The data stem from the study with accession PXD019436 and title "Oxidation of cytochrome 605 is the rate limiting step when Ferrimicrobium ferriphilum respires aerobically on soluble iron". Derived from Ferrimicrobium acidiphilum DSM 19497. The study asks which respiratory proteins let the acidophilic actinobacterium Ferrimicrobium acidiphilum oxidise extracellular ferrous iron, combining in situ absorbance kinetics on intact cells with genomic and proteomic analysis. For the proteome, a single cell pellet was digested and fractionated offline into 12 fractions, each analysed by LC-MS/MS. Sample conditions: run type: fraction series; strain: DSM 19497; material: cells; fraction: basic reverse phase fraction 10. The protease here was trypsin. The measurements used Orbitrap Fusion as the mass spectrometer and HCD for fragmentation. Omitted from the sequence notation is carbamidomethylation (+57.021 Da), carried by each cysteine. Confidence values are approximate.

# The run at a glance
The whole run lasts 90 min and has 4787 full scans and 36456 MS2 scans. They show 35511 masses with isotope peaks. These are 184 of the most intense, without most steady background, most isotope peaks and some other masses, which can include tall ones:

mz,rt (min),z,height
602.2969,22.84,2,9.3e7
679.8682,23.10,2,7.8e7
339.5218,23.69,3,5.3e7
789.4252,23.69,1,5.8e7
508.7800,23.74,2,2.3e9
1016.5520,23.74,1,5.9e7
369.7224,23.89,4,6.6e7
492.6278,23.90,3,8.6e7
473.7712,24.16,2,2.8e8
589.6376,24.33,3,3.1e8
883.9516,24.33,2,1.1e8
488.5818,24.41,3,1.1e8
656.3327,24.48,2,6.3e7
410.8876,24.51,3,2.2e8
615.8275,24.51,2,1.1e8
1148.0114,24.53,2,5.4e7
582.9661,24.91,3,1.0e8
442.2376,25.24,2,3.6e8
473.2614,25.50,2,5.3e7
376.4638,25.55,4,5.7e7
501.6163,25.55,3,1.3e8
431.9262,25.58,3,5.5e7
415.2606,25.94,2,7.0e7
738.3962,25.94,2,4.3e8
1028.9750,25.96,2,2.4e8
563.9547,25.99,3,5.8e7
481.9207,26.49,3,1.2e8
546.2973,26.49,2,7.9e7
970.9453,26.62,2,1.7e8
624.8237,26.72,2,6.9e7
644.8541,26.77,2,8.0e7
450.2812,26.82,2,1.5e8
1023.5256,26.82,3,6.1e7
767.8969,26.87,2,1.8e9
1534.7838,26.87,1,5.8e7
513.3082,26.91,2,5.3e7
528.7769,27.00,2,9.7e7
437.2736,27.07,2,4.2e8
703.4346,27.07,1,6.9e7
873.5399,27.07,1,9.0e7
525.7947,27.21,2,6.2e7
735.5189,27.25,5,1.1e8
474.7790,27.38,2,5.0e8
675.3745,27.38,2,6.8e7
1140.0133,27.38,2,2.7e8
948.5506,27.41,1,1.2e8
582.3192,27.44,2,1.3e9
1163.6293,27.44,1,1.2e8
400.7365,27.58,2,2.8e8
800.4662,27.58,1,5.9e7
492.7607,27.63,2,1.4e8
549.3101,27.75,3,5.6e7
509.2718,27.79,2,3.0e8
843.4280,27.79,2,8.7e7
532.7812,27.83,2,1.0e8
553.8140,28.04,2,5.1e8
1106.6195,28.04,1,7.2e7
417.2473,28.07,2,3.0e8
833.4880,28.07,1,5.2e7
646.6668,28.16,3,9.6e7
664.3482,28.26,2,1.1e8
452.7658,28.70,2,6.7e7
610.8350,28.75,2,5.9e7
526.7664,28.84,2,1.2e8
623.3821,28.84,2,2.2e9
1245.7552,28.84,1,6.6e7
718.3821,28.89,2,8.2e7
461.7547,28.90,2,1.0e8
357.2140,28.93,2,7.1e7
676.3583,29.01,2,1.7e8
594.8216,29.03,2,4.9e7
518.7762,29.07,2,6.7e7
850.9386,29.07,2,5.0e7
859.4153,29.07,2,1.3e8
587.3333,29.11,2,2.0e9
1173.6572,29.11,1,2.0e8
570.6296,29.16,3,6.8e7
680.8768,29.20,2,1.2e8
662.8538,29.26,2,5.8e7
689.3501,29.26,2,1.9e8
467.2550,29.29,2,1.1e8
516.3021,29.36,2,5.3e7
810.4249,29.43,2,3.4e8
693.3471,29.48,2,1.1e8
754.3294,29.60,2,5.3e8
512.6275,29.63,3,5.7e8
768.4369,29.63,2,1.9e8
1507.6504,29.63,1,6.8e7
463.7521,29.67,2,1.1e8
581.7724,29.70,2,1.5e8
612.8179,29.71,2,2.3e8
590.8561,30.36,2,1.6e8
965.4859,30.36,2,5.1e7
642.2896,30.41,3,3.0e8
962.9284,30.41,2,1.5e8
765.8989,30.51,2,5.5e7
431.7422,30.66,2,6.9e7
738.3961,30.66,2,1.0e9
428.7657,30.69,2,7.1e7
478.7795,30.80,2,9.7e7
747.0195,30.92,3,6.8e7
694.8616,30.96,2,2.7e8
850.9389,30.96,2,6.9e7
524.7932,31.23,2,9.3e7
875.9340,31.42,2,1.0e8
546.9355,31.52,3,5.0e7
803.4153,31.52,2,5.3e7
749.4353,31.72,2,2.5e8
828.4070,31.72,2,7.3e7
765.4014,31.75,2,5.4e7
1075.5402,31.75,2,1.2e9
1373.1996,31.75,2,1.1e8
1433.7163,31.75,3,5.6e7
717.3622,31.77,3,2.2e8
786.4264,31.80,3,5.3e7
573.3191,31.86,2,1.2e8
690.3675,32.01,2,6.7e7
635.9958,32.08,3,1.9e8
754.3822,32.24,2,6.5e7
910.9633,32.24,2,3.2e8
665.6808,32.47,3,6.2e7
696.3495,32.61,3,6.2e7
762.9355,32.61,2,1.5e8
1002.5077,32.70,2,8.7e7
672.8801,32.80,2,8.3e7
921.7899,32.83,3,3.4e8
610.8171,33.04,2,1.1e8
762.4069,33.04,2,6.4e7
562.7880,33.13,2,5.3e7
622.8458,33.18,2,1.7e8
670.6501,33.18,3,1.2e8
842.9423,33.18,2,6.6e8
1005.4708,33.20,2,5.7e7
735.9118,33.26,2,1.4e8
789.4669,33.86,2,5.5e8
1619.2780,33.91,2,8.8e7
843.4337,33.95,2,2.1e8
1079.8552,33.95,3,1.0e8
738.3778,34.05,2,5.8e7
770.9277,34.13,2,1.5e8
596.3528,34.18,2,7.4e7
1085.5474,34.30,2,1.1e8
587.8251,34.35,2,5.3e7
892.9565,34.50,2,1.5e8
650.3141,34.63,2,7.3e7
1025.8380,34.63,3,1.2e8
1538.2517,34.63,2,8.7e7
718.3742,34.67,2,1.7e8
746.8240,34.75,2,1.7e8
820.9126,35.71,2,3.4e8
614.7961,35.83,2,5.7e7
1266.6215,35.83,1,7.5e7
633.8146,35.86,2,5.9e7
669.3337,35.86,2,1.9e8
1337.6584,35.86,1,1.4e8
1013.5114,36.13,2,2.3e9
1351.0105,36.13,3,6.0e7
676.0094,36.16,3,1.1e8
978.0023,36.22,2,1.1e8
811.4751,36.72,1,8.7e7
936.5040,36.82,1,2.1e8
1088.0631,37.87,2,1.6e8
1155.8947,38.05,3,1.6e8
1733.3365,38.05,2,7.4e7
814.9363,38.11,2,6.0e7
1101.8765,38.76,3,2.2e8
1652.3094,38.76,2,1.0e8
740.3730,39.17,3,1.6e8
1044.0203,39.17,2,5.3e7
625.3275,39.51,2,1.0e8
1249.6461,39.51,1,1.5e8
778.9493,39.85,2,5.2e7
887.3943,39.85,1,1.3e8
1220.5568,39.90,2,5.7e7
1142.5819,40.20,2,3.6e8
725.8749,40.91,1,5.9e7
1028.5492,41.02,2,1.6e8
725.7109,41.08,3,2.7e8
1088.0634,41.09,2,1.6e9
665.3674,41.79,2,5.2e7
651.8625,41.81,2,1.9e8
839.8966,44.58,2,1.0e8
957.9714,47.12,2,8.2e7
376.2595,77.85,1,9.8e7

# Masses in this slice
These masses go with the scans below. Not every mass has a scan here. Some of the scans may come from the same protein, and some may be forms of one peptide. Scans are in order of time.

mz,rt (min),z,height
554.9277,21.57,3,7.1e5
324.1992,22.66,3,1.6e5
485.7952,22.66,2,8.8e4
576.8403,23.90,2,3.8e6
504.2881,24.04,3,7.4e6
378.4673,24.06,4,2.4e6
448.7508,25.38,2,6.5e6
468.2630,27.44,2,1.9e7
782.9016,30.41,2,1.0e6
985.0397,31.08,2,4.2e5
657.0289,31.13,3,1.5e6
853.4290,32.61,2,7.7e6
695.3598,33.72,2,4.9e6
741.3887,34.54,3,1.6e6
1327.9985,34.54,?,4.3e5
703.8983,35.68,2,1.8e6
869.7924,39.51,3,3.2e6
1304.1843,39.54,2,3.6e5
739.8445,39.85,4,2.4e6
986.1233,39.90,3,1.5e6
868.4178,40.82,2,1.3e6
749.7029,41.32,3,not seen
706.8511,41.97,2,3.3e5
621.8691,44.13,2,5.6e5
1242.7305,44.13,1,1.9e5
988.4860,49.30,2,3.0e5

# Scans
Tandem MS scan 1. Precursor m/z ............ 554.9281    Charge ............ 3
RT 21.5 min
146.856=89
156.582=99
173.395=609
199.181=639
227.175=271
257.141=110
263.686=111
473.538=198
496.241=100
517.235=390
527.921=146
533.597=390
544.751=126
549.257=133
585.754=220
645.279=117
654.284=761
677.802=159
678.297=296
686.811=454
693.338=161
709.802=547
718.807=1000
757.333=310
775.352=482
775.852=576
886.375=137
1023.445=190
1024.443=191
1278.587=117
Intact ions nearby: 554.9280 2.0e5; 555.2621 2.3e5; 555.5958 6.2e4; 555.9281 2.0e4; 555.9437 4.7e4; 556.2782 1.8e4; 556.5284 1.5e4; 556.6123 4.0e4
Fragment matches: 757.333 is y6 | 886.375 is y7 | 1023.445 is y8 | 585.754 is y9²⁺ | 654.284 is y10²⁺ | 718.807 is y11²⁺ | 775.352 is y12²⁺ | 517.235 is y12³⁺ | 227.175 is b2 | 693.338 is y6-CH4SO | 645.279 is y10-H2O²⁺ | 686.811 is y11-CH4SO²⁺ | 709.802 is y11-H2O²⁺ | 199.181 is a2 | 533.597 is precursor-CH4SO³⁺ | 549.257 is precursor-NH3³⁺ | 775.852 is y12²⁺ iso1 | 1024.443 is y8 iso1
ID: LLEHFHEGNM(ox)TYR (prob. 0.99)
Protein: Putative formate dehydrogenase (FEAC_13830, A0A0D8FUU6)

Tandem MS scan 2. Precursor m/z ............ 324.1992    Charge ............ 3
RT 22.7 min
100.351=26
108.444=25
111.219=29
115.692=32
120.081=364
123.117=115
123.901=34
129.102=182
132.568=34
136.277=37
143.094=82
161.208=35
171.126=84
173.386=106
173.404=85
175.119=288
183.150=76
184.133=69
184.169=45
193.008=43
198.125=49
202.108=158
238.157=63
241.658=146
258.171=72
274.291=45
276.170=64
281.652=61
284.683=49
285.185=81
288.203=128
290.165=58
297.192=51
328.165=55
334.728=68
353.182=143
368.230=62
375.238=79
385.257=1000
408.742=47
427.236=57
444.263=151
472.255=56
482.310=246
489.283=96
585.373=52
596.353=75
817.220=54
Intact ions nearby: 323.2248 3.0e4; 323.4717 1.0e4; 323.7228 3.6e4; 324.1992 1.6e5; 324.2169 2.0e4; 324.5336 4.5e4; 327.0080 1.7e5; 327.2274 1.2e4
Fragment matches: 175.119 is y1 | 288.203 is y2 | 385.257 is y3 | 482.310 is y4 | 241.658 is y4²⁺ | 596.353 is y5 | 276.170 is b2 | 375.238 is b3 | 489.283 is b4 | 368.230 is y3-NH3 | 290.165 is y5-NH3²⁺ | 472.255 is b4-NH3 | 120.081 is immonium F
ID: FKVNPPLR (prob. 0.99)
Protein: Dihydroorotase (pyrC, A0A0D8FVS4)

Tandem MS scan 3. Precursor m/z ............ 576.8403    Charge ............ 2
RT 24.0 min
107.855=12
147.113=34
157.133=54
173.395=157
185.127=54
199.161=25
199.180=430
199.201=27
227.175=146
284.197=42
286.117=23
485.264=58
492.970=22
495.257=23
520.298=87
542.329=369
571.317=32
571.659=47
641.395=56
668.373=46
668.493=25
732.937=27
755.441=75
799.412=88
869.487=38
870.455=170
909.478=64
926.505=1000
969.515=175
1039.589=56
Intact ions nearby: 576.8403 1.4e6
Fragment matches: 147.113 is y1 | 542.329 is y5 | 641.395 is y6 | 755.441 is y7 | 869.487 is y8 | 926.505 is y9 | 1039.589 is y10 | 520.298 is y10²⁺ | 227.175 is b2 | 284.197 is b3 | 909.478 is y9-NH3 | 495.257 is b5-NH3 | 199.180 is a2 | 286.117 is int GNN
ID: IIGNNVPQGIK (prob. 0.99)
Protein: Glycosyltransferase RgtA/B/C/D-like domain-containing protein (FEAC_29130, A0A0D8FQC8)

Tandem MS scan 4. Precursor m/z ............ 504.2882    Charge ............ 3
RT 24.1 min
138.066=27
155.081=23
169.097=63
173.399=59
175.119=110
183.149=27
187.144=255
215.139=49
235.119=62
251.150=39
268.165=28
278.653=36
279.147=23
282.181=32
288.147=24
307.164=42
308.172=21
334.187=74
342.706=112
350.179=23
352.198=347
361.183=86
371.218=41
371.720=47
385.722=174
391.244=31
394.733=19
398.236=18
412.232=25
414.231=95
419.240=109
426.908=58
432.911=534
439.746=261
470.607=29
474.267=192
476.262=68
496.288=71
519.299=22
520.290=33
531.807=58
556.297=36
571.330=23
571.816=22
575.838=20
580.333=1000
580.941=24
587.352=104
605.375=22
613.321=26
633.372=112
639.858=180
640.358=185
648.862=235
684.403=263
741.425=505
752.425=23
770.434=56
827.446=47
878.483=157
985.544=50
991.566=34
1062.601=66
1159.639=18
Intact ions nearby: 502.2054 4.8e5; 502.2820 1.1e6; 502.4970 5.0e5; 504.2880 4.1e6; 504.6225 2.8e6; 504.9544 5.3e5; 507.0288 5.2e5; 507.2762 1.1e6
Fragment matches: 175.119 is y1 | 361.183 is y3 | 474.267 is y4 | 587.352 is y5 | 684.403 is y6 | 342.706 is y6²⁺ | 741.425 is y7 | 371.218 is y7²⁺ | 878.483 is y8 | 439.746 is y8²⁺ | 991.566 is y9 | 496.288 is y9²⁺ | 1062.601 is y10 | 531.807 is y10²⁺ | 580.333 is y11²⁺ | 648.862 is y12²⁺ | 432.911 is y12³⁺ | 470.607 is y13³⁺ | 215.139 is b2 | 352.198 is b3 | 520.290 is b5 | 633.372 is b6 | 770.434 is b7 | 385.722 is b7²⁺ | 827.446 is b8 | 414.231 is b8²⁺ | 519.299 is b10²⁺ | 575.838 is b11²⁺ | 571.330 is y11-H2O²⁺ | 571.816 is y11-NH3²⁺ | 639.858 is y12-H2O²⁺ | 334.187 is b3-H2O | 752.425 is b7-H2O | 187.144 is a2 | 605.375 is a6 | 155.081 is int GP | 169.097 is int PA | 235.119 is int HP | 251.150 is int LH | 268.165 is int GPI | 282.181 is int PAI | 308.172 is int IHG | 419.240 is int LHPA | 476.262 is int PAIHG | 640.358 is y12-H2O²⁺ iso1
ID: TLHPAIHGPILADR (prob. 0.99)
Protein: Bifunctional purine biosynthesis protein PurH (purH, A0A0D8FSY9)

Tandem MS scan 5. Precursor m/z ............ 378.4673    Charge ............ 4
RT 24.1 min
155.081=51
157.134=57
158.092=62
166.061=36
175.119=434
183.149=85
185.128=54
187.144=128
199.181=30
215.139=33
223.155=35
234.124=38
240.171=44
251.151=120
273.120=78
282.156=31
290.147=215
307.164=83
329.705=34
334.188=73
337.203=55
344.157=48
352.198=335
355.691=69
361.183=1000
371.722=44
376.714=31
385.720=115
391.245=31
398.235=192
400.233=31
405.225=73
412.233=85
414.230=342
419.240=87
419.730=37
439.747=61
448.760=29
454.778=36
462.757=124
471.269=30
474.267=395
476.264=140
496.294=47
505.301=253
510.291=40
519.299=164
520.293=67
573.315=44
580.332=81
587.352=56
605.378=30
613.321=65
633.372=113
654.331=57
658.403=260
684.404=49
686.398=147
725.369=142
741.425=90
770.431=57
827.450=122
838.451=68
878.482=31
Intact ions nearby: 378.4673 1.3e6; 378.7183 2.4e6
Same neutral mass as scan 4, at another charge and at about the same time. The peaks in common include scan 4's y3, y4, y5, y6, y7, y8, y8²⁺ and y11²⁺.
Fragment matches: 175.119 is y1 | 290.147 is y2 | 361.183 is y3 | 474.267 is y4 | 587.352 is y5 | 684.404 is y6 | 741.425 is y7 | 878.482 is y8 | 439.747 is y8²⁺ | 580.332 is y11²⁺ | 215.139 is b2 | 352.198 is b3 | 520.293 is b5 | 633.372 is b6 | 770.431 is b7 | 385.720 is b7²⁺ | 827.450 is b8 | 414.230 is b8²⁺ | 462.757 is b9²⁺ | 519.299 is b10²⁺ | 158.092 is y1-NH3 | 273.120 is y2-NH3 | 344.157 is y3-NH3 | 334.188 is b3-H2O | 376.714 is b7-H2O²⁺ | 405.225 is b8-H2O²⁺ | 510.291 is b10-H2O²⁺ | 187.144 is a2 | 605.378 is a6 | 155.081 is int GP | 157.134 is int AI-CO | 185.128 is int AI | 223.155 is int LH-CO | 251.151 is int LH | 419.240 is int LHPA | 476.264 is int PAIHG | 573.315 is int PAIHGP
ID: TLHPAIHGPILADR (prob. 0.99)
Protein: Bifunctional purine biosynthesis protein PurH (purH, A0A0D8FSY9)

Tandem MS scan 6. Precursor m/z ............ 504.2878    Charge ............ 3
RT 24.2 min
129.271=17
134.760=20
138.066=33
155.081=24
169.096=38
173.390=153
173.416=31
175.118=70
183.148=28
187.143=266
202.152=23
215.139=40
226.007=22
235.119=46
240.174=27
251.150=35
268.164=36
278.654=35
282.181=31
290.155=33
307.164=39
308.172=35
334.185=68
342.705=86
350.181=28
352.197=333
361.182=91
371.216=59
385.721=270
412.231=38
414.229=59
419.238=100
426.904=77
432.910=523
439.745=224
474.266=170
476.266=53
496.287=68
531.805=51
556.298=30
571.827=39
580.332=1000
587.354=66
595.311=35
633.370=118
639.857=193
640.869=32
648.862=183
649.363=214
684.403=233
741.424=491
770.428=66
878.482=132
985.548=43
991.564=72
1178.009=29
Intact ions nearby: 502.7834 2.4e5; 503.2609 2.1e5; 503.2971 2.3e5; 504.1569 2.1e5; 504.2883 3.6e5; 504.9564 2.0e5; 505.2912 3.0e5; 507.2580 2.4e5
The same precursor as scan 4 and at about the same time. Recurring here: that scan's y8, y8²⁺, y9, y9²⁺, y10²⁺, y11²⁺, y12²⁺ and y12³⁺.
Fragment matches: 175.118 is y1 | 361.182 is y3 | 474.266 is y4 | 587.354 is y5 | 684.403 is y6 | 342.705 is y6²⁺ | 741.424 is y7 | 371.216 is y7²⁺ | 878.482 is y8 | 439.745 is y8²⁺ | 991.564 is y9 | 496.287 is y9²⁺ | 531.805 is y10²⁺ | 580.332 is y11²⁺ | 648.862 is y12²⁺ | 432.910 is y12³⁺ | 215.139 is b2 | 352.197 is b3 | 633.370 is b6 | 770.428 is b7 | 385.721 is b7²⁺ | 414.229 is b8²⁺ | 639.857 is y12-H2O²⁺ | 334.185 is b3-H2O | 187.143 is a2 | 155.081 is int GP | 169.096 is int PA | 235.119 is int HP | 251.150 is int LH | 268.164 is int GPI | 282.181 is int PAI | 308.172 is int IHG | 419.238 is int LHPA | 649.363 is y12²⁺ iso1
ID: TLHPAIHGPILADR (prob. 0.99)
Protein: Bifunctional purine biosynthesis protein PurH (purH, A0A0D8FSY9)

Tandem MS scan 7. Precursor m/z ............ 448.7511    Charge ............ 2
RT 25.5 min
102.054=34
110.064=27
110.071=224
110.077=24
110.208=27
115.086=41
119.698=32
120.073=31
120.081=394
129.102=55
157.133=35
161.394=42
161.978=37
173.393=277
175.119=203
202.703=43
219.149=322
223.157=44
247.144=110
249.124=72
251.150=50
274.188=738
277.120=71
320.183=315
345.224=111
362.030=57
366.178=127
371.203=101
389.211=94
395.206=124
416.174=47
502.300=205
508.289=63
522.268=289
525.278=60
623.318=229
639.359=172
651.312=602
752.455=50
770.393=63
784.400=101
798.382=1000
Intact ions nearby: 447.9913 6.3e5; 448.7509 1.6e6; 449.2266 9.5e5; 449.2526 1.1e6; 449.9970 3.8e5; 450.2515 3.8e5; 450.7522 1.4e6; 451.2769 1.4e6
Fragment matches: -
ID: not identified

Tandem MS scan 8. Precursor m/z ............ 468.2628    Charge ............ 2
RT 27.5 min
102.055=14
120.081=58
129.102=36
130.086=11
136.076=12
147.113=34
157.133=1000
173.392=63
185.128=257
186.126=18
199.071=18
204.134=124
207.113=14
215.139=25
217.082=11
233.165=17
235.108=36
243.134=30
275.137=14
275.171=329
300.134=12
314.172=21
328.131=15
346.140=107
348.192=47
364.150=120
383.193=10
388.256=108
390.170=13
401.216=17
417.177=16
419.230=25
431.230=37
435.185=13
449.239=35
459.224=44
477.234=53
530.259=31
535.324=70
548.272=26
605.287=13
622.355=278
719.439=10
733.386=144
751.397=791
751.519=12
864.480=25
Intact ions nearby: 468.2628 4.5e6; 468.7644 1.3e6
Fragment matches: 147.113 is y1 | 204.134 is y2 | 275.171 is y3 | 388.256 is y4 | 535.324 is y5 | 622.355 is y6 | 751.397 is y7 | 864.480 is y8 | 185.128 is b2 | 314.172 is b3 | 548.272 is b5 | 129.102 is y1-H2O | 130.086 is y1-NH3 | 733.386 is y7-H2O | 383.193 is b4-H2O | 530.259 is b5-H2O | 157.133 is a2 | 199.071 is int ES-H2O | 207.113 is int SF-CO | 215.139 is int IE-CO | 217.082 is int ES | 235.108 is int SF | 243.134 is int IE | 346.140 is int ESF-H2O | 348.192 is int SFI | 364.150 is int ESF | 419.230 is int SFIA | 477.234 is int IESF | 102.055 is immonium E | 120.081 is immonium F
ID: AIESFIAGK (prob. 0.99)
Protein: SCP-2 sterol transfer family protein (FEAC_06180, A0A0D8FW49)

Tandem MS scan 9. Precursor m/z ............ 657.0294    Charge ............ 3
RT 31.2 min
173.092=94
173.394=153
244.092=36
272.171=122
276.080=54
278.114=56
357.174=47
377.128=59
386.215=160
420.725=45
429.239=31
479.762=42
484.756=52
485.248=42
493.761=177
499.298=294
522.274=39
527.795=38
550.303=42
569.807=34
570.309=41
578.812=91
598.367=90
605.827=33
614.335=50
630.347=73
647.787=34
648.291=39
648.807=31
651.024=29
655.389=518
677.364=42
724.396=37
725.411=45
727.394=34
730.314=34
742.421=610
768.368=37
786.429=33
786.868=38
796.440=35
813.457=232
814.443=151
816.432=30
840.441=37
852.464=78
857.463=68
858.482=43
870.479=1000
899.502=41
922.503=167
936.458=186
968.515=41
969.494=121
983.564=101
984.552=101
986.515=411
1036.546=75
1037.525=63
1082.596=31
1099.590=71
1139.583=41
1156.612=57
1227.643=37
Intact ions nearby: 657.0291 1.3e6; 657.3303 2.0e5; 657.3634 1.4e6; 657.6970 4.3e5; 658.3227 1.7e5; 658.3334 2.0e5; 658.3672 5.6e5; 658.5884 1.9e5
Fragment matches: 272.171 is y2 | 386.215 is y3 | 499.298 is y4 | 598.367 is y5 | 655.389 is y6 | 742.421 is y7 | 813.457 is y8 | 870.479 is y9 | 983.564 is y10 | 173.092 is b2 | 630.347 is b6 | 857.463 is b8 | 429.239 is b8²⁺ | 986.515 is b9 | 493.761 is b9²⁺ | 1099.590 is b10 | 550.303 is b10²⁺ | 1156.612 is b11 | 578.812 is b11²⁺ | 614.335 is b12²⁺ | 796.440 is y8-NH3 | 852.464 is y9-H2O | 725.411 is b7-H2O | 840.441 is b8-NH3 | 420.725 is b8-NH3²⁺ | 968.515 is b9-H2O | 969.494 is b9-NH3 | 484.756 is b9-H2O²⁺ | 485.248 is b9-NH3²⁺ | 1139.583 is b11-NH3 | 569.807 is b11-H2O²⁺ | 651.024 is precursor-H2O³⁺ | 244.092 is int NE | 357.174 is int ELN | 570.309 is b11-H2O²⁺ iso1
ID: TASKLELNELGASGVLNPR (prob. 0.99)
Protein: Uncharacterized protein (FEAC_19770, A0A0D8FVH6)

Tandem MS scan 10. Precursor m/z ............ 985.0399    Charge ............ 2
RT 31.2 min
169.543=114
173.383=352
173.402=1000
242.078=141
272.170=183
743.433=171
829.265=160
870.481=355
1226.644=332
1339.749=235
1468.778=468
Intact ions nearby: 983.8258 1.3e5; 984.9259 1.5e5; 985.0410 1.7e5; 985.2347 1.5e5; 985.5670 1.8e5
Fragment matches: 272.170 is y2 | 870.481 is y9 | 1226.644 is y12 | 1339.749 is y13 | 1468.778 is y14 | 743.433 is b7
ID: TASKLELNELGASGVLNPR (prob. 0.90)
Protein: Uncharacterized protein (FEAC_19770, A0A0D8FVH6)

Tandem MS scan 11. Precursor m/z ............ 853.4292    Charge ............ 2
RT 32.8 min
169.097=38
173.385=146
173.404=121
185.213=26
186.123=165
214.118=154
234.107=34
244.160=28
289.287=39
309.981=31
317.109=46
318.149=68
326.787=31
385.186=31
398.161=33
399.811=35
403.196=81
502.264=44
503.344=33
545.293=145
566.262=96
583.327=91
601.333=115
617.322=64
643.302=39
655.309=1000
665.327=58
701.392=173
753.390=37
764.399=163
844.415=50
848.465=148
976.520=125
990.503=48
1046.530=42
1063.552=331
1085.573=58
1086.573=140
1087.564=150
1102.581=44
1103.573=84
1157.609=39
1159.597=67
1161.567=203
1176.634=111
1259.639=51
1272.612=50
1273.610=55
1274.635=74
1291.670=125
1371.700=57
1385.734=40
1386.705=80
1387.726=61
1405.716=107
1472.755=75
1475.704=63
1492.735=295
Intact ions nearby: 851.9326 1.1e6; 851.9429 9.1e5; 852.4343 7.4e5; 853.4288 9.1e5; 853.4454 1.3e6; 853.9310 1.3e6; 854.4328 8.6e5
Fragment matches: 234.107 is y2 | 545.293 is y5 | 701.392 is y6 | 848.465 is y7 | 976.520 is y8 | 1063.552 is y9 | 1176.634 is y10 | 1291.670 is y11 | 1405.716 is y12 | 1492.735 is y13 | 214.118 is b2 | 643.302 is b6 | 1161.567 is b10 | 1371.700 is b12 | 1472.755 is b13 | 1046.530 is y9-NH3 | 1159.597 is y10-NH3 | 1274.635 is y11-NH3 | 1475.704 is y13-NH3 | 398.161 is b4-NH3 | 186.123 is a2 | 844.415 is precursor-H2O²⁺ | 317.109 is int SND
ID: NVSNDLSQFRPLTTN (prob. 0.99)
Protein: Glycosyltransferase RgtA/B/C/D-like domain-containing protein (FEAC_29130, A0A0D8FQC8)

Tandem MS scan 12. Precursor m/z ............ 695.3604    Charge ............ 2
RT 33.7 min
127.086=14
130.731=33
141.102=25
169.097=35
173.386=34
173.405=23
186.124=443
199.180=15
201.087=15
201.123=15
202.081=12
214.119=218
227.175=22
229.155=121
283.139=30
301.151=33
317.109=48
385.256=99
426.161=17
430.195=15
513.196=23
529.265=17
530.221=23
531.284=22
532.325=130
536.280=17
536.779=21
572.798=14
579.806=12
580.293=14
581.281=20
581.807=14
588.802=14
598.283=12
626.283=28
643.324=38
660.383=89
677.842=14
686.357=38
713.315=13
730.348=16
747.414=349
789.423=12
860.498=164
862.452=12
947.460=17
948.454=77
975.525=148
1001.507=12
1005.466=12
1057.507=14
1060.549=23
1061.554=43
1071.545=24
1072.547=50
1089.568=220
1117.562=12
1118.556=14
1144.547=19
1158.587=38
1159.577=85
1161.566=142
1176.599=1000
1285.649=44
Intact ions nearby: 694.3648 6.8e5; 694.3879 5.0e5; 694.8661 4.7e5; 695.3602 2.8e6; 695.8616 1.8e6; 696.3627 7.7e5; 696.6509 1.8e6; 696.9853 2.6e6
Compared with scan 11, the neutral mass is about 316.14 Da lighter. The peaks in common include that scan's b2 and b10. Moved by the same mass: that scan's y5 to 229.155 (y2 here), y6 to 385.256 (y3 here), y7 to 532.325 (y4 here), y8 to 660.383 (y5 here), y9 to 747.414 (y6 here).
Fragment matches: 229.155 is y2 | 385.256 is y3 | 532.325 is y4 | 660.383 is y5 | 747.414 is y6 | 860.498 is y7 | 975.525 is y8 | 1089.568 is y9 | 1176.599 is y10 | 588.802 is y10²⁺ | 214.119 is b2 | 301.151 is b3 | 530.221 is b5 | 1005.466 is b9 | 1161.566 is b10 | 581.281 is b10²⁺ | 1072.547 is y9-NH3 | 536.280 is y9-H2O²⁺ | 536.779 is y9-NH3²⁺ | 1158.587 is y10-H2O | 1159.577 is y10-NH3 | 580.293 is y10-NH3²⁺ | 283.139 is b3-H2O | 513.196 is b5-NH3 | 626.283 is b6-NH3 | 713.315 is b7-NH3 | 1144.547 is b10-NH3 | 186.124 is a2 | 686.357 is precursor-H2O²⁺ | 201.123 is int LS | 202.081 is int SN | 317.109 is int SND | 430.195 is int SNDL
ID: NVSNDLSQFRPL (prob. 0.99)
Protein: Glycosyltransferase RgtA/B/C/D-like domain-containing protein (FEAC_29130, A0A0D8FQC8)

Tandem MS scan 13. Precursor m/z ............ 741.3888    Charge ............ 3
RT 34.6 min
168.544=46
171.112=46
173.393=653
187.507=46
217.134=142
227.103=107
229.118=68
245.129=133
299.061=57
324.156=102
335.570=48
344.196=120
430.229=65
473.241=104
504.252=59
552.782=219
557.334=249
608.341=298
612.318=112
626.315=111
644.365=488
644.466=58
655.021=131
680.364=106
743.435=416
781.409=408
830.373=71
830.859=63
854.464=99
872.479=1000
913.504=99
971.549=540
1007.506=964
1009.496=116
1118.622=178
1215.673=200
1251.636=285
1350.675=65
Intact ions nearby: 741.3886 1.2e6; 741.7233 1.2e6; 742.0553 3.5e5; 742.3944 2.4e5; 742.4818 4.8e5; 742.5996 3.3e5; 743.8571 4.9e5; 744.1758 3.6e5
Fragment matches: 557.334 is y5 | 644.365 is y6 | 743.435 is y7 | 872.479 is y8 | 971.549 is y9 | 1118.622 is y10 | 1215.673 is y11 | 608.341 is y11²⁺ | 171.112 is b2 | 680.364 is b7 | 781.409 is b8 | 1007.506 is b10 | 504.252 is b10²⁺ | 552.782 is b11²⁺ | 1251.636 is b12 | 626.315 is b12²⁺ | 854.464 is y8-H2O | 217.134 is int PF-CO | 227.103 is int PE | 229.118 is int VE | 245.129 is int PF | 324.156 is int PEP | 473.241 is int EPFV
ID: VAGIAHMTPEPFVEVSPELAK (prob. 0.99)
Protein: Putative formate dehydrogenase (FEAC_13830, A0A0D8FUU6)

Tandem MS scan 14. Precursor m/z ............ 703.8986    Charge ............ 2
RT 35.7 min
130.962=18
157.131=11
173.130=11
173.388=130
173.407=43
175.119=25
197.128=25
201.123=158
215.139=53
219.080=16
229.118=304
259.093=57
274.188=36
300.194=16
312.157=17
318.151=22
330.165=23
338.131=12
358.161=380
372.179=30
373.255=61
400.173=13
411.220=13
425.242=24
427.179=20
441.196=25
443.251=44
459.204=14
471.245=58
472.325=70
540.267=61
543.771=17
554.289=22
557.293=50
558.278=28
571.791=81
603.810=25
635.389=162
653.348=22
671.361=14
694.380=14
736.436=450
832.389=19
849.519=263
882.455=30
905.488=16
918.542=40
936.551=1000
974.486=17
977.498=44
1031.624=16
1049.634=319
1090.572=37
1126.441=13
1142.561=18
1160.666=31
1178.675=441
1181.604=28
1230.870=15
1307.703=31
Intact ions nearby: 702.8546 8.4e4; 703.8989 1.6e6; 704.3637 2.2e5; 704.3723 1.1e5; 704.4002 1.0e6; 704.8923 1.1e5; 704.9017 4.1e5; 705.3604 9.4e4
Fragment matches: 175.119 is y1 | 274.188 is y2 | 373.255 is y3 | 472.325 is y4 | 635.389 is y5 | 736.436 is y6 | 849.519 is y7 | 936.551 is y8 | 1049.634 is y9 | 1178.675 is y10 | 229.118 is b2 | 358.161 is b3 | 471.245 is b4 | 558.278 is b5 | 671.361 is b6 | 918.542 is y8-H2O | 1031.624 is y9-H2O | 1160.666 is y10-H2O | 540.267 is b5-H2O | 653.348 is b6-H2O | 201.123 is a2 | 330.165 is a3 | 443.251 is a4 | 197.128 is int LT-H2O | 215.139 is int LT | 259.093 is int EE | 372.179 is int EEI
ID: VEEISLTYVVVR (prob. 0.99)
Protein: Miniconductance mechanosensitive channel MscM (mscM, A0A0D8FUT0)

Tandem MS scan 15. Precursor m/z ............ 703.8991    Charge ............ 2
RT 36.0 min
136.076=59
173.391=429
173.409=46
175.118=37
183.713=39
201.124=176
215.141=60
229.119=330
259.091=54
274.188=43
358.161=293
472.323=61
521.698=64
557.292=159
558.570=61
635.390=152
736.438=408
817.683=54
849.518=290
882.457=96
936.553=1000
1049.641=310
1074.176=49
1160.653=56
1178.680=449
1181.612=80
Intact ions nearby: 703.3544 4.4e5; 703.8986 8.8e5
The same precursor as scan 14 and at about the same time. Recurring here: scan 14's y2, y4, y5, y6, y7, y8, y9 and y10.
Fragment matches: 175.118 is y1 | 274.188 is y2 | 472.323 is y4 | 635.390 is y5 | 736.438 is y6 | 849.518 is y7 | 936.553 is y8 | 1049.641 is y9 | 1178.680 is y10 | 229.119 is b2 | 358.161 is b3 | 201.124 is a2 | 215.141 is int LT | 259.091 is int EE | 136.076 is immonium Y
ID: VEEISLTYVVVR (prob. 0.99)
Protein: Miniconductance mechanosensitive channel MscM (mscM, A0A0D8FUT0)

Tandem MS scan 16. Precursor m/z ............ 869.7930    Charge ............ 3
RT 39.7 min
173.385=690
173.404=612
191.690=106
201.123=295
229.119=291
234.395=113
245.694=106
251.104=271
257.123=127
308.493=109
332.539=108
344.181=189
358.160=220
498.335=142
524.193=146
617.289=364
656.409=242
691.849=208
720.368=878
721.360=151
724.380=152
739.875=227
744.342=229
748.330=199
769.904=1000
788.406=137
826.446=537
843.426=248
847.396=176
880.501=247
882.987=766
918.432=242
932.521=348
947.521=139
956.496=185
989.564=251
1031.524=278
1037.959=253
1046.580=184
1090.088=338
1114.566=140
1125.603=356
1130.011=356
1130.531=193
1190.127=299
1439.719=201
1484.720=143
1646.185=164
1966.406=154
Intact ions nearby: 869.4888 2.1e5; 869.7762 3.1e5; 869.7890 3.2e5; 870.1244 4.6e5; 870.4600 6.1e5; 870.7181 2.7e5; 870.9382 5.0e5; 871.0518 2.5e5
Fragment matches: 656.409 is y6 | 880.501 is y8 | 691.849 is y13²⁺ | 1439.719 is y14 | 720.368 is y14²⁺ | 769.904 is y15²⁺ | 826.446 is y16²⁺ | 882.987 is y17²⁺ | 932.521 is y18²⁺ | 1046.580 is y20²⁺ | 1090.088 is y21²⁺ | 1125.603 is y22²⁺ | 1190.127 is y23²⁺ | 229.119 is b2 | 358.160 is b3 | 744.342 is b7 | 843.426 is b8 | 956.496 is b9 | 201.123 is a2
ID: DIEASDLVLIVGSNTAESHPVIATR (prob. 0.99)
Protein: Putative formate dehydrogenase (FEAC_13830, A0A0D8FUU6)

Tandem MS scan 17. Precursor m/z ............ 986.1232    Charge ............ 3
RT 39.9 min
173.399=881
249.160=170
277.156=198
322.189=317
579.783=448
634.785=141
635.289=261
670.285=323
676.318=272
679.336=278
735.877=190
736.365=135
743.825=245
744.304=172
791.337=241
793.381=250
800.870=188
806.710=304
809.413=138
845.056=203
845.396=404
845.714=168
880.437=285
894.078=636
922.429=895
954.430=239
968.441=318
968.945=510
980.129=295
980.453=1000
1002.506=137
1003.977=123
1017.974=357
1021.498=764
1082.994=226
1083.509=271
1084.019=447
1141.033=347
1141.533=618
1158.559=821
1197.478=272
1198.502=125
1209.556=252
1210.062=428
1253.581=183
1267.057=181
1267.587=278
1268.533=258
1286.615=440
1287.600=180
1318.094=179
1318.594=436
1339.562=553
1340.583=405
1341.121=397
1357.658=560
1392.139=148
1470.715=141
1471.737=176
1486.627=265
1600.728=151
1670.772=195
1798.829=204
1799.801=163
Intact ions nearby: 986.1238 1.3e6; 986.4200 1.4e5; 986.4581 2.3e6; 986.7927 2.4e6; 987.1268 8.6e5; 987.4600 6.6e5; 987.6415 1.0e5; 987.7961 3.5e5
Fragment matches: 322.189 is y2 | 679.336 is y5 | 793.381 is y6 | 922.429 is y7 | 1021.498 is y8 | 1158.559 is y9 | 579.783 is y9²⁺ | 1286.615 is y10 | 1357.658 is y11 | 1470.715 is y12 | 735.877 is y12²⁺ | 809.413 is y13²⁺ | 880.437 is y15²⁺ | 1083.509 is y18²⁺ | 1141.033 is y19²⁺ | 1209.556 is y20²⁺ | 1267.057 is y21²⁺ | 845.056 is y21³⁺ | 1340.583 is y22²⁺ | 894.078 is y22³⁺ | 277.156 is b2 | 676.318 is b5 | 791.337 is b6 | 1197.478 is b9 | 1268.533 is b10 | 1339.562 is b11 | 670.285 is b11²⁺ | 1486.627 is b12 | 743.825 is b12²⁺ | 1670.772 is b14 | 1798.829 is b15 | 968.441 is b16²⁺ | 1017.974 is b17²⁺ | 1253.581 is b21²⁺ | 1318.094 is b22²⁺ | 1141.533 is y9-NH3 | 635.289 is y10-NH3²⁺ | 249.160 is a2 | 980.129 is precursor-H2O³⁺ | 980.453 is precursor-NH3³⁺ | 845.396 is y21³⁺ iso1 | 968.945 is b16²⁺ iso1 | 1084.019 is y18²⁺ iso1 | 1210.062 is y20²⁺ iso1 | 1318.594 is b22²⁺ iso1
ID: YLFDHDYQDAAFLAQHVENVEEFR (prob. 0.99)
Protein: Putative formate dehydrogenase (FEAC_13830, A0A0D8FUU6)

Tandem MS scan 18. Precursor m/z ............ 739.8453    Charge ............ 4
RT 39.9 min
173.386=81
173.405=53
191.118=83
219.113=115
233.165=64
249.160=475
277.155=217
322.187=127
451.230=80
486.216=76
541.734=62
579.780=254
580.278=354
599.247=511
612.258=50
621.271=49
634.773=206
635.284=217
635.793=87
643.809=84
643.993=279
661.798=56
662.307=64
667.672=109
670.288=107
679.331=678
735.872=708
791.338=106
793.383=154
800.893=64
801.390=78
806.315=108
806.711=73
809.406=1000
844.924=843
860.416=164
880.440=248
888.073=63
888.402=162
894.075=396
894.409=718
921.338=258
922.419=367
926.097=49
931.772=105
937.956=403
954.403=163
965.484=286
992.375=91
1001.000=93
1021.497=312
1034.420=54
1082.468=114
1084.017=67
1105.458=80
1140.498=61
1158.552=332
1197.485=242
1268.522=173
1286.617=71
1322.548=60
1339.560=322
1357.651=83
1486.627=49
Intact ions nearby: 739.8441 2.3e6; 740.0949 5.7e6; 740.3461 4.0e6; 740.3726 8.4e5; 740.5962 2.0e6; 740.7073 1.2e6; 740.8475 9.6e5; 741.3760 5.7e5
The same neutral mass as scan 17, at another charge and at about the same time. Recurring here: that scan's y9, y9²⁺, y10, y11, y12²⁺, y13²⁺, y15²⁺ and y22³⁺.
Fragment matches: 322.187 is y2 | 451.230 is y3 | 580.278 is y4 | 793.383 is y6 | 922.419 is y7 | 1021.497 is y8 | 1158.552 is y9 | 579.780 is y9²⁺ | 1286.617 is y10 | 643.809 is y10²⁺ | 1357.651 is y11 | 735.872 is y12²⁺ | 809.406 is y13²⁺ | 844.924 is y14²⁺ | 880.440 is y15²⁺ | 937.956 is y16²⁺ | 806.711 is y20³⁺ | 894.075 is y22³⁺ | 931.772 is y23³⁺ | 277.155 is b2 | 791.338 is b6 | 954.403 is b7 | 1082.468 is b8 | 541.734 is b8²⁺ | 1197.485 is b9 | 599.247 is b9²⁺ | 1268.522 is b10 | 1339.560 is b11 | 670.288 is b11²⁺ | 1486.627 is b12 | 800.893 is y13-NH3²⁺ | 249.160 is a2 | 191.118 is int AF-CO | 219.113 is int AF | 801.390 is y13-NH3²⁺ iso1 | 894.409 is y22³⁺ iso1
ID: YLFDHDYQDAAFLAQHVENVEEFR (prob. 0.99)
Protein: Putative formate dehydrogenase (FEAC_13830, A0A0D8FUU6)

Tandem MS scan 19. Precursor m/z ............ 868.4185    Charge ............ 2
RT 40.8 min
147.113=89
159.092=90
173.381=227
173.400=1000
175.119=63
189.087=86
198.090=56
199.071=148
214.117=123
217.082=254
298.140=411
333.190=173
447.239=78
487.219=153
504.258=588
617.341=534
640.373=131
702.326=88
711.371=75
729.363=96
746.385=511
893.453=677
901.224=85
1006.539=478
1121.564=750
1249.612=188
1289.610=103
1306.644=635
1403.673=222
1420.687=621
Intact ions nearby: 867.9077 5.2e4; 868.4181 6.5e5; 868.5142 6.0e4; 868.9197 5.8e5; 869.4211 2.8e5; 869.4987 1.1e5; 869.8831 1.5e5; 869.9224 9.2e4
Fragment matches: 147.113 is y1 | 333.190 is y2 | 447.239 is y3 | 504.258 is y4 | 617.341 is y5 | 746.385 is y6 | 893.453 is y7 | 1006.539 is y8 | 1121.564 is y9 | 1249.612 is y10 | 1306.644 is y11 | 1420.687 is y12 | 217.082 is b2 | 487.219 is b5 | 1289.610 is b12 | 729.363 is y6-NH3 | 1403.673 is y12-NH3 | 199.071 is b2-H2O | 298.140 is b3-H2O | 189.087 is a2 | 214.117 is int VN | 159.092 is immonium W
ID: DTVNGQDLFELGNWK (prob. 0.99)
Protein: Glycosyltransferase RgtA/B/C/D-like domain-containing protein (FEAC_29130, A0A0D8FQC8)

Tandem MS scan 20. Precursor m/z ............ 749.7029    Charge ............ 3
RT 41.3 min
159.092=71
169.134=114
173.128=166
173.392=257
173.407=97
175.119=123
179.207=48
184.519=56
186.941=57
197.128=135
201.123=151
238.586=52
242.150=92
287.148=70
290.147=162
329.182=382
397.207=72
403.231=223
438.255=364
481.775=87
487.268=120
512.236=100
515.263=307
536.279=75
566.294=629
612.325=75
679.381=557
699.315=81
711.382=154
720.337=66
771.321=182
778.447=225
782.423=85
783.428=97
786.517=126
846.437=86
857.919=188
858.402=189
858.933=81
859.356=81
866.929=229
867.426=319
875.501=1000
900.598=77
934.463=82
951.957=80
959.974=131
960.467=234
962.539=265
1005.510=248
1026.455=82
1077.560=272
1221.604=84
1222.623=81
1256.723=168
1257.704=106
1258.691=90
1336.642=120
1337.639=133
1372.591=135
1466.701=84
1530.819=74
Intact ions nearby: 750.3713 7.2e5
Fragment matches: 175.119 is y1 | 290.147 is y2 | 403.231 is y3 | 566.294 is y4 | 679.381 is y5 | 778.447 is y6 | 875.501 is y7 | 438.255 is y7²⁺ | 962.539 is y8 | 481.775 is y8²⁺ | 1077.560 is y9 | 1221.604 is y11 | 1336.642 is y12 | 866.929 is y16²⁺ | 959.974 is y17²⁺ | 201.123 is b2 | 329.182 is b3 | 515.263 is b4 | 612.325 is b5 | 711.382 is b6 | 782.423 is b7 | 1372.591 is b13 | 857.919 is y16-H2O²⁺ | 858.402 is y16-NH3²⁺ | 173.128 is a2 | 487.268 is a4 | 169.134 is int PV-CO | 197.128 is int PV | 242.150 is int LQ | 397.207 is int PVAE | 512.236 is int PVAED | 159.092 is immonium W | 867.426 is y16²⁺ iso1 | 960.467 is y17²⁺ iso1 | 1337.639 is y12 iso1
ID: SLQWPVAEDGSDSPVLYLDR (prob. 0.99)
Protein: Putative formate dehydrogenase (FEAC_13830, A0A0D8FUU6)

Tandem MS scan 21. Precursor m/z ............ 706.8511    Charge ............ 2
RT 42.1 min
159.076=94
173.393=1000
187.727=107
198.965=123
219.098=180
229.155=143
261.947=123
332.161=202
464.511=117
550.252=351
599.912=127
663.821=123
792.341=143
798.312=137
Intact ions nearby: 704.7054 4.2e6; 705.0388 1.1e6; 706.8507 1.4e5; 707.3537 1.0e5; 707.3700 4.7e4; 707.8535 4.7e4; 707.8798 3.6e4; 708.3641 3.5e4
Fragment matches: 219.098 is y2 | 550.252 is y5 | 159.076 is b2 | 332.161 is int PYA
ID: ASLETFTLPYAAE (prob. 0.85)
Protein: Putative formate dehydrogenase (FEAC_13830, A0A0D8FUU6)

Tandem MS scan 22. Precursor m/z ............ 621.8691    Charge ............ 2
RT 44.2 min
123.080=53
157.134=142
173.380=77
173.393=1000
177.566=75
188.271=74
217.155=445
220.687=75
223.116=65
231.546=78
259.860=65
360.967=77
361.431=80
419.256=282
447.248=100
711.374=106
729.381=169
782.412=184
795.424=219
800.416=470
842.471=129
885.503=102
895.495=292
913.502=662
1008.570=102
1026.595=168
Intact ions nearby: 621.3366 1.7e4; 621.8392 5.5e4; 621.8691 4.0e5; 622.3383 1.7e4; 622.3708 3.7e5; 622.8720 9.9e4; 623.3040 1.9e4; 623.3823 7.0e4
Fragment matches: 217.155 is y2 | 800.416 is b8 | 913.502 is b9 | 1026.595 is b10 | 782.412 is b8-H2O | 895.495 is b9-H2O | 1008.570 is b10-H2O | 157.134 is a2 | 885.503 is a9
ID: ALSGTQIELIVV (prob. 0.90)
Protein: Peroxiredoxin OsmC (osmC, A0A0D8FQ95)

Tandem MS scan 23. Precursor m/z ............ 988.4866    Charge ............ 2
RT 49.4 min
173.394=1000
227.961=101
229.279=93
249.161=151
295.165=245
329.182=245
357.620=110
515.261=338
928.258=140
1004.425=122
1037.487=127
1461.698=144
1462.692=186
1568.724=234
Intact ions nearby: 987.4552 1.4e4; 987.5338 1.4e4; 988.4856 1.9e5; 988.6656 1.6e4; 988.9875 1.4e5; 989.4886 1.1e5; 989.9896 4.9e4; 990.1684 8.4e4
Relative to scan 20, this peptide measures about 271.13 Da lighter. The peaks in common include that scan's b3 and b4. Shifted by that mass: that scan's y4 to 295.165 (y2 here).
Fragment matches: 295.165 is y2 | 1461.698 is y14 | 329.182 is b3 | 515.261 is b4 | 1568.724 is b15 | 1462.692 is y14 iso1
ID: SLQWPVAEDGSDSPVLYL (prob. 0.60)
Protein: Putative formate dehydrogenase (FEAC_13830, A0A0D8FUU6), if the peptide is right

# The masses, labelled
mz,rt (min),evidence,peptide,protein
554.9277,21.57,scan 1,LLEHFHEGNM(ox)TYR,Putative formate dehydrogenase (A0A0D8FUU6)
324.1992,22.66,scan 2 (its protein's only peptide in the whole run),FKVNPPLR,pyrC (rests on one peptide)
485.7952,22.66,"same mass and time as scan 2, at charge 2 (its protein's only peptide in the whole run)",FKVNPPLR,pyrC (rests on one peptide)
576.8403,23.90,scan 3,IIGNNVPQGIK,Glycosyltransferase RgtA/B/C/D-like domain-containing protein (A0A0D8FQC8)
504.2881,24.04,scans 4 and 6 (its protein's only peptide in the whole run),TLHPAIHGPILADR,purH (rests on one peptide)
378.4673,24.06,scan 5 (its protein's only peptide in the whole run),TLHPAIHGPILADR,purH (rests on one peptide)
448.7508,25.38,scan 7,no label,-
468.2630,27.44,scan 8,AIESFIAGK,SCP-2 sterol transfer family protein (A0A0D8FW49)
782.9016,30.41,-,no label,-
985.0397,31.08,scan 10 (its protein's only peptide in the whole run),TASKLELNELGASGVLNPR,Uncharacterized protein (A0A0D8FVH6) (rests on one peptide)
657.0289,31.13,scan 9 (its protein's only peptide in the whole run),TASKLELNELGASGVLNPR,Uncharacterized protein (A0A0D8FVH6) (rests on one peptide)
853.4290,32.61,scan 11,NVSNDLSQFRPLTTN,Glycosyltransferase RgtA/B/C/D-like domain-containing protein (A0A0D8FQC8)
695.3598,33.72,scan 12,NVSNDLSQFRPL,Glycosyltransferase RgtA/B/C/D-like domain-containing protein (A0A0D8FQC8)
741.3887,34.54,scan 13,VAGIAHMTPEPFVEVSPELAK,Putative formate dehydrogenase (A0A0D8FUU6)
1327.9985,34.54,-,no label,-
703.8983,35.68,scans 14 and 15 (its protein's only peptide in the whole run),VEEISLTYVVVR,mscM (rests on one peptide)
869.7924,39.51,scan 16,DIEASDLVLIVGSNTAESHPVIATR,Putative formate dehydrogenase (A0A0D8FUU6)
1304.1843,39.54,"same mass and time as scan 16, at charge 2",DIEASDLVLIVGSNTAESHPVIATR,Putative formate dehydrogenase (A0A0D8FUU6)
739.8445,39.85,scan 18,YLFDHDYQDAAFLAQHVENVEEFR,Putative formate dehydrogenase (A0A0D8FUU6)
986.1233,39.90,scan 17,YLFDHDYQDAAFLAQHVENVEEFR,Putative formate dehydrogenase (A0A0D8FUU6)
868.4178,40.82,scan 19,DTVNGQDLFELGNWK,Glycosyltransferase RgtA/B/C/D-like domain-containing protein (A0A0D8FQC8)
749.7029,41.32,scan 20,SLQWPVAEDGSDSPVLYLDR,Putative formate dehydrogenase (A0A0D8FUU6)
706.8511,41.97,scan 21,ASLETFTLPYAAE,Putative formate dehydrogenase (A0A0D8FUU6)
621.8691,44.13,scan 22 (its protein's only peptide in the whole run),ALSGTQIELIVV,osmC (rests on one peptide)
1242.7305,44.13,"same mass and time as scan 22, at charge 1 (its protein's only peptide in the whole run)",ALSGTQIELIVV,osmC (rests on one peptide)
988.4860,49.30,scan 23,SLQWPVAEDGSDSPVLYL (uncertain),"Putative formate dehydrogenase (A0A0D8FUU6), if the peptide is right"

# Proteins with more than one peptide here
- Scans 1, 13, 16, 17, 18, 20 and 21: 6 peptides of Putative formate dehydrogenase (FEAC_13830, A0A0D8FUU6). These scans cover residues 413-437, 484-520, 775-794 and 829-862 of its 995 residues. Scan 23 may belong here too.
- Scans 3, 11, 12 and 19: 4 peptides of Glycosyltransferase RgtA/B/C/D-like domain-containing protein (FEAC_29130, A0A0D8FQC8). These scans cover residues 369-379 and 624-653 of its 767 residues.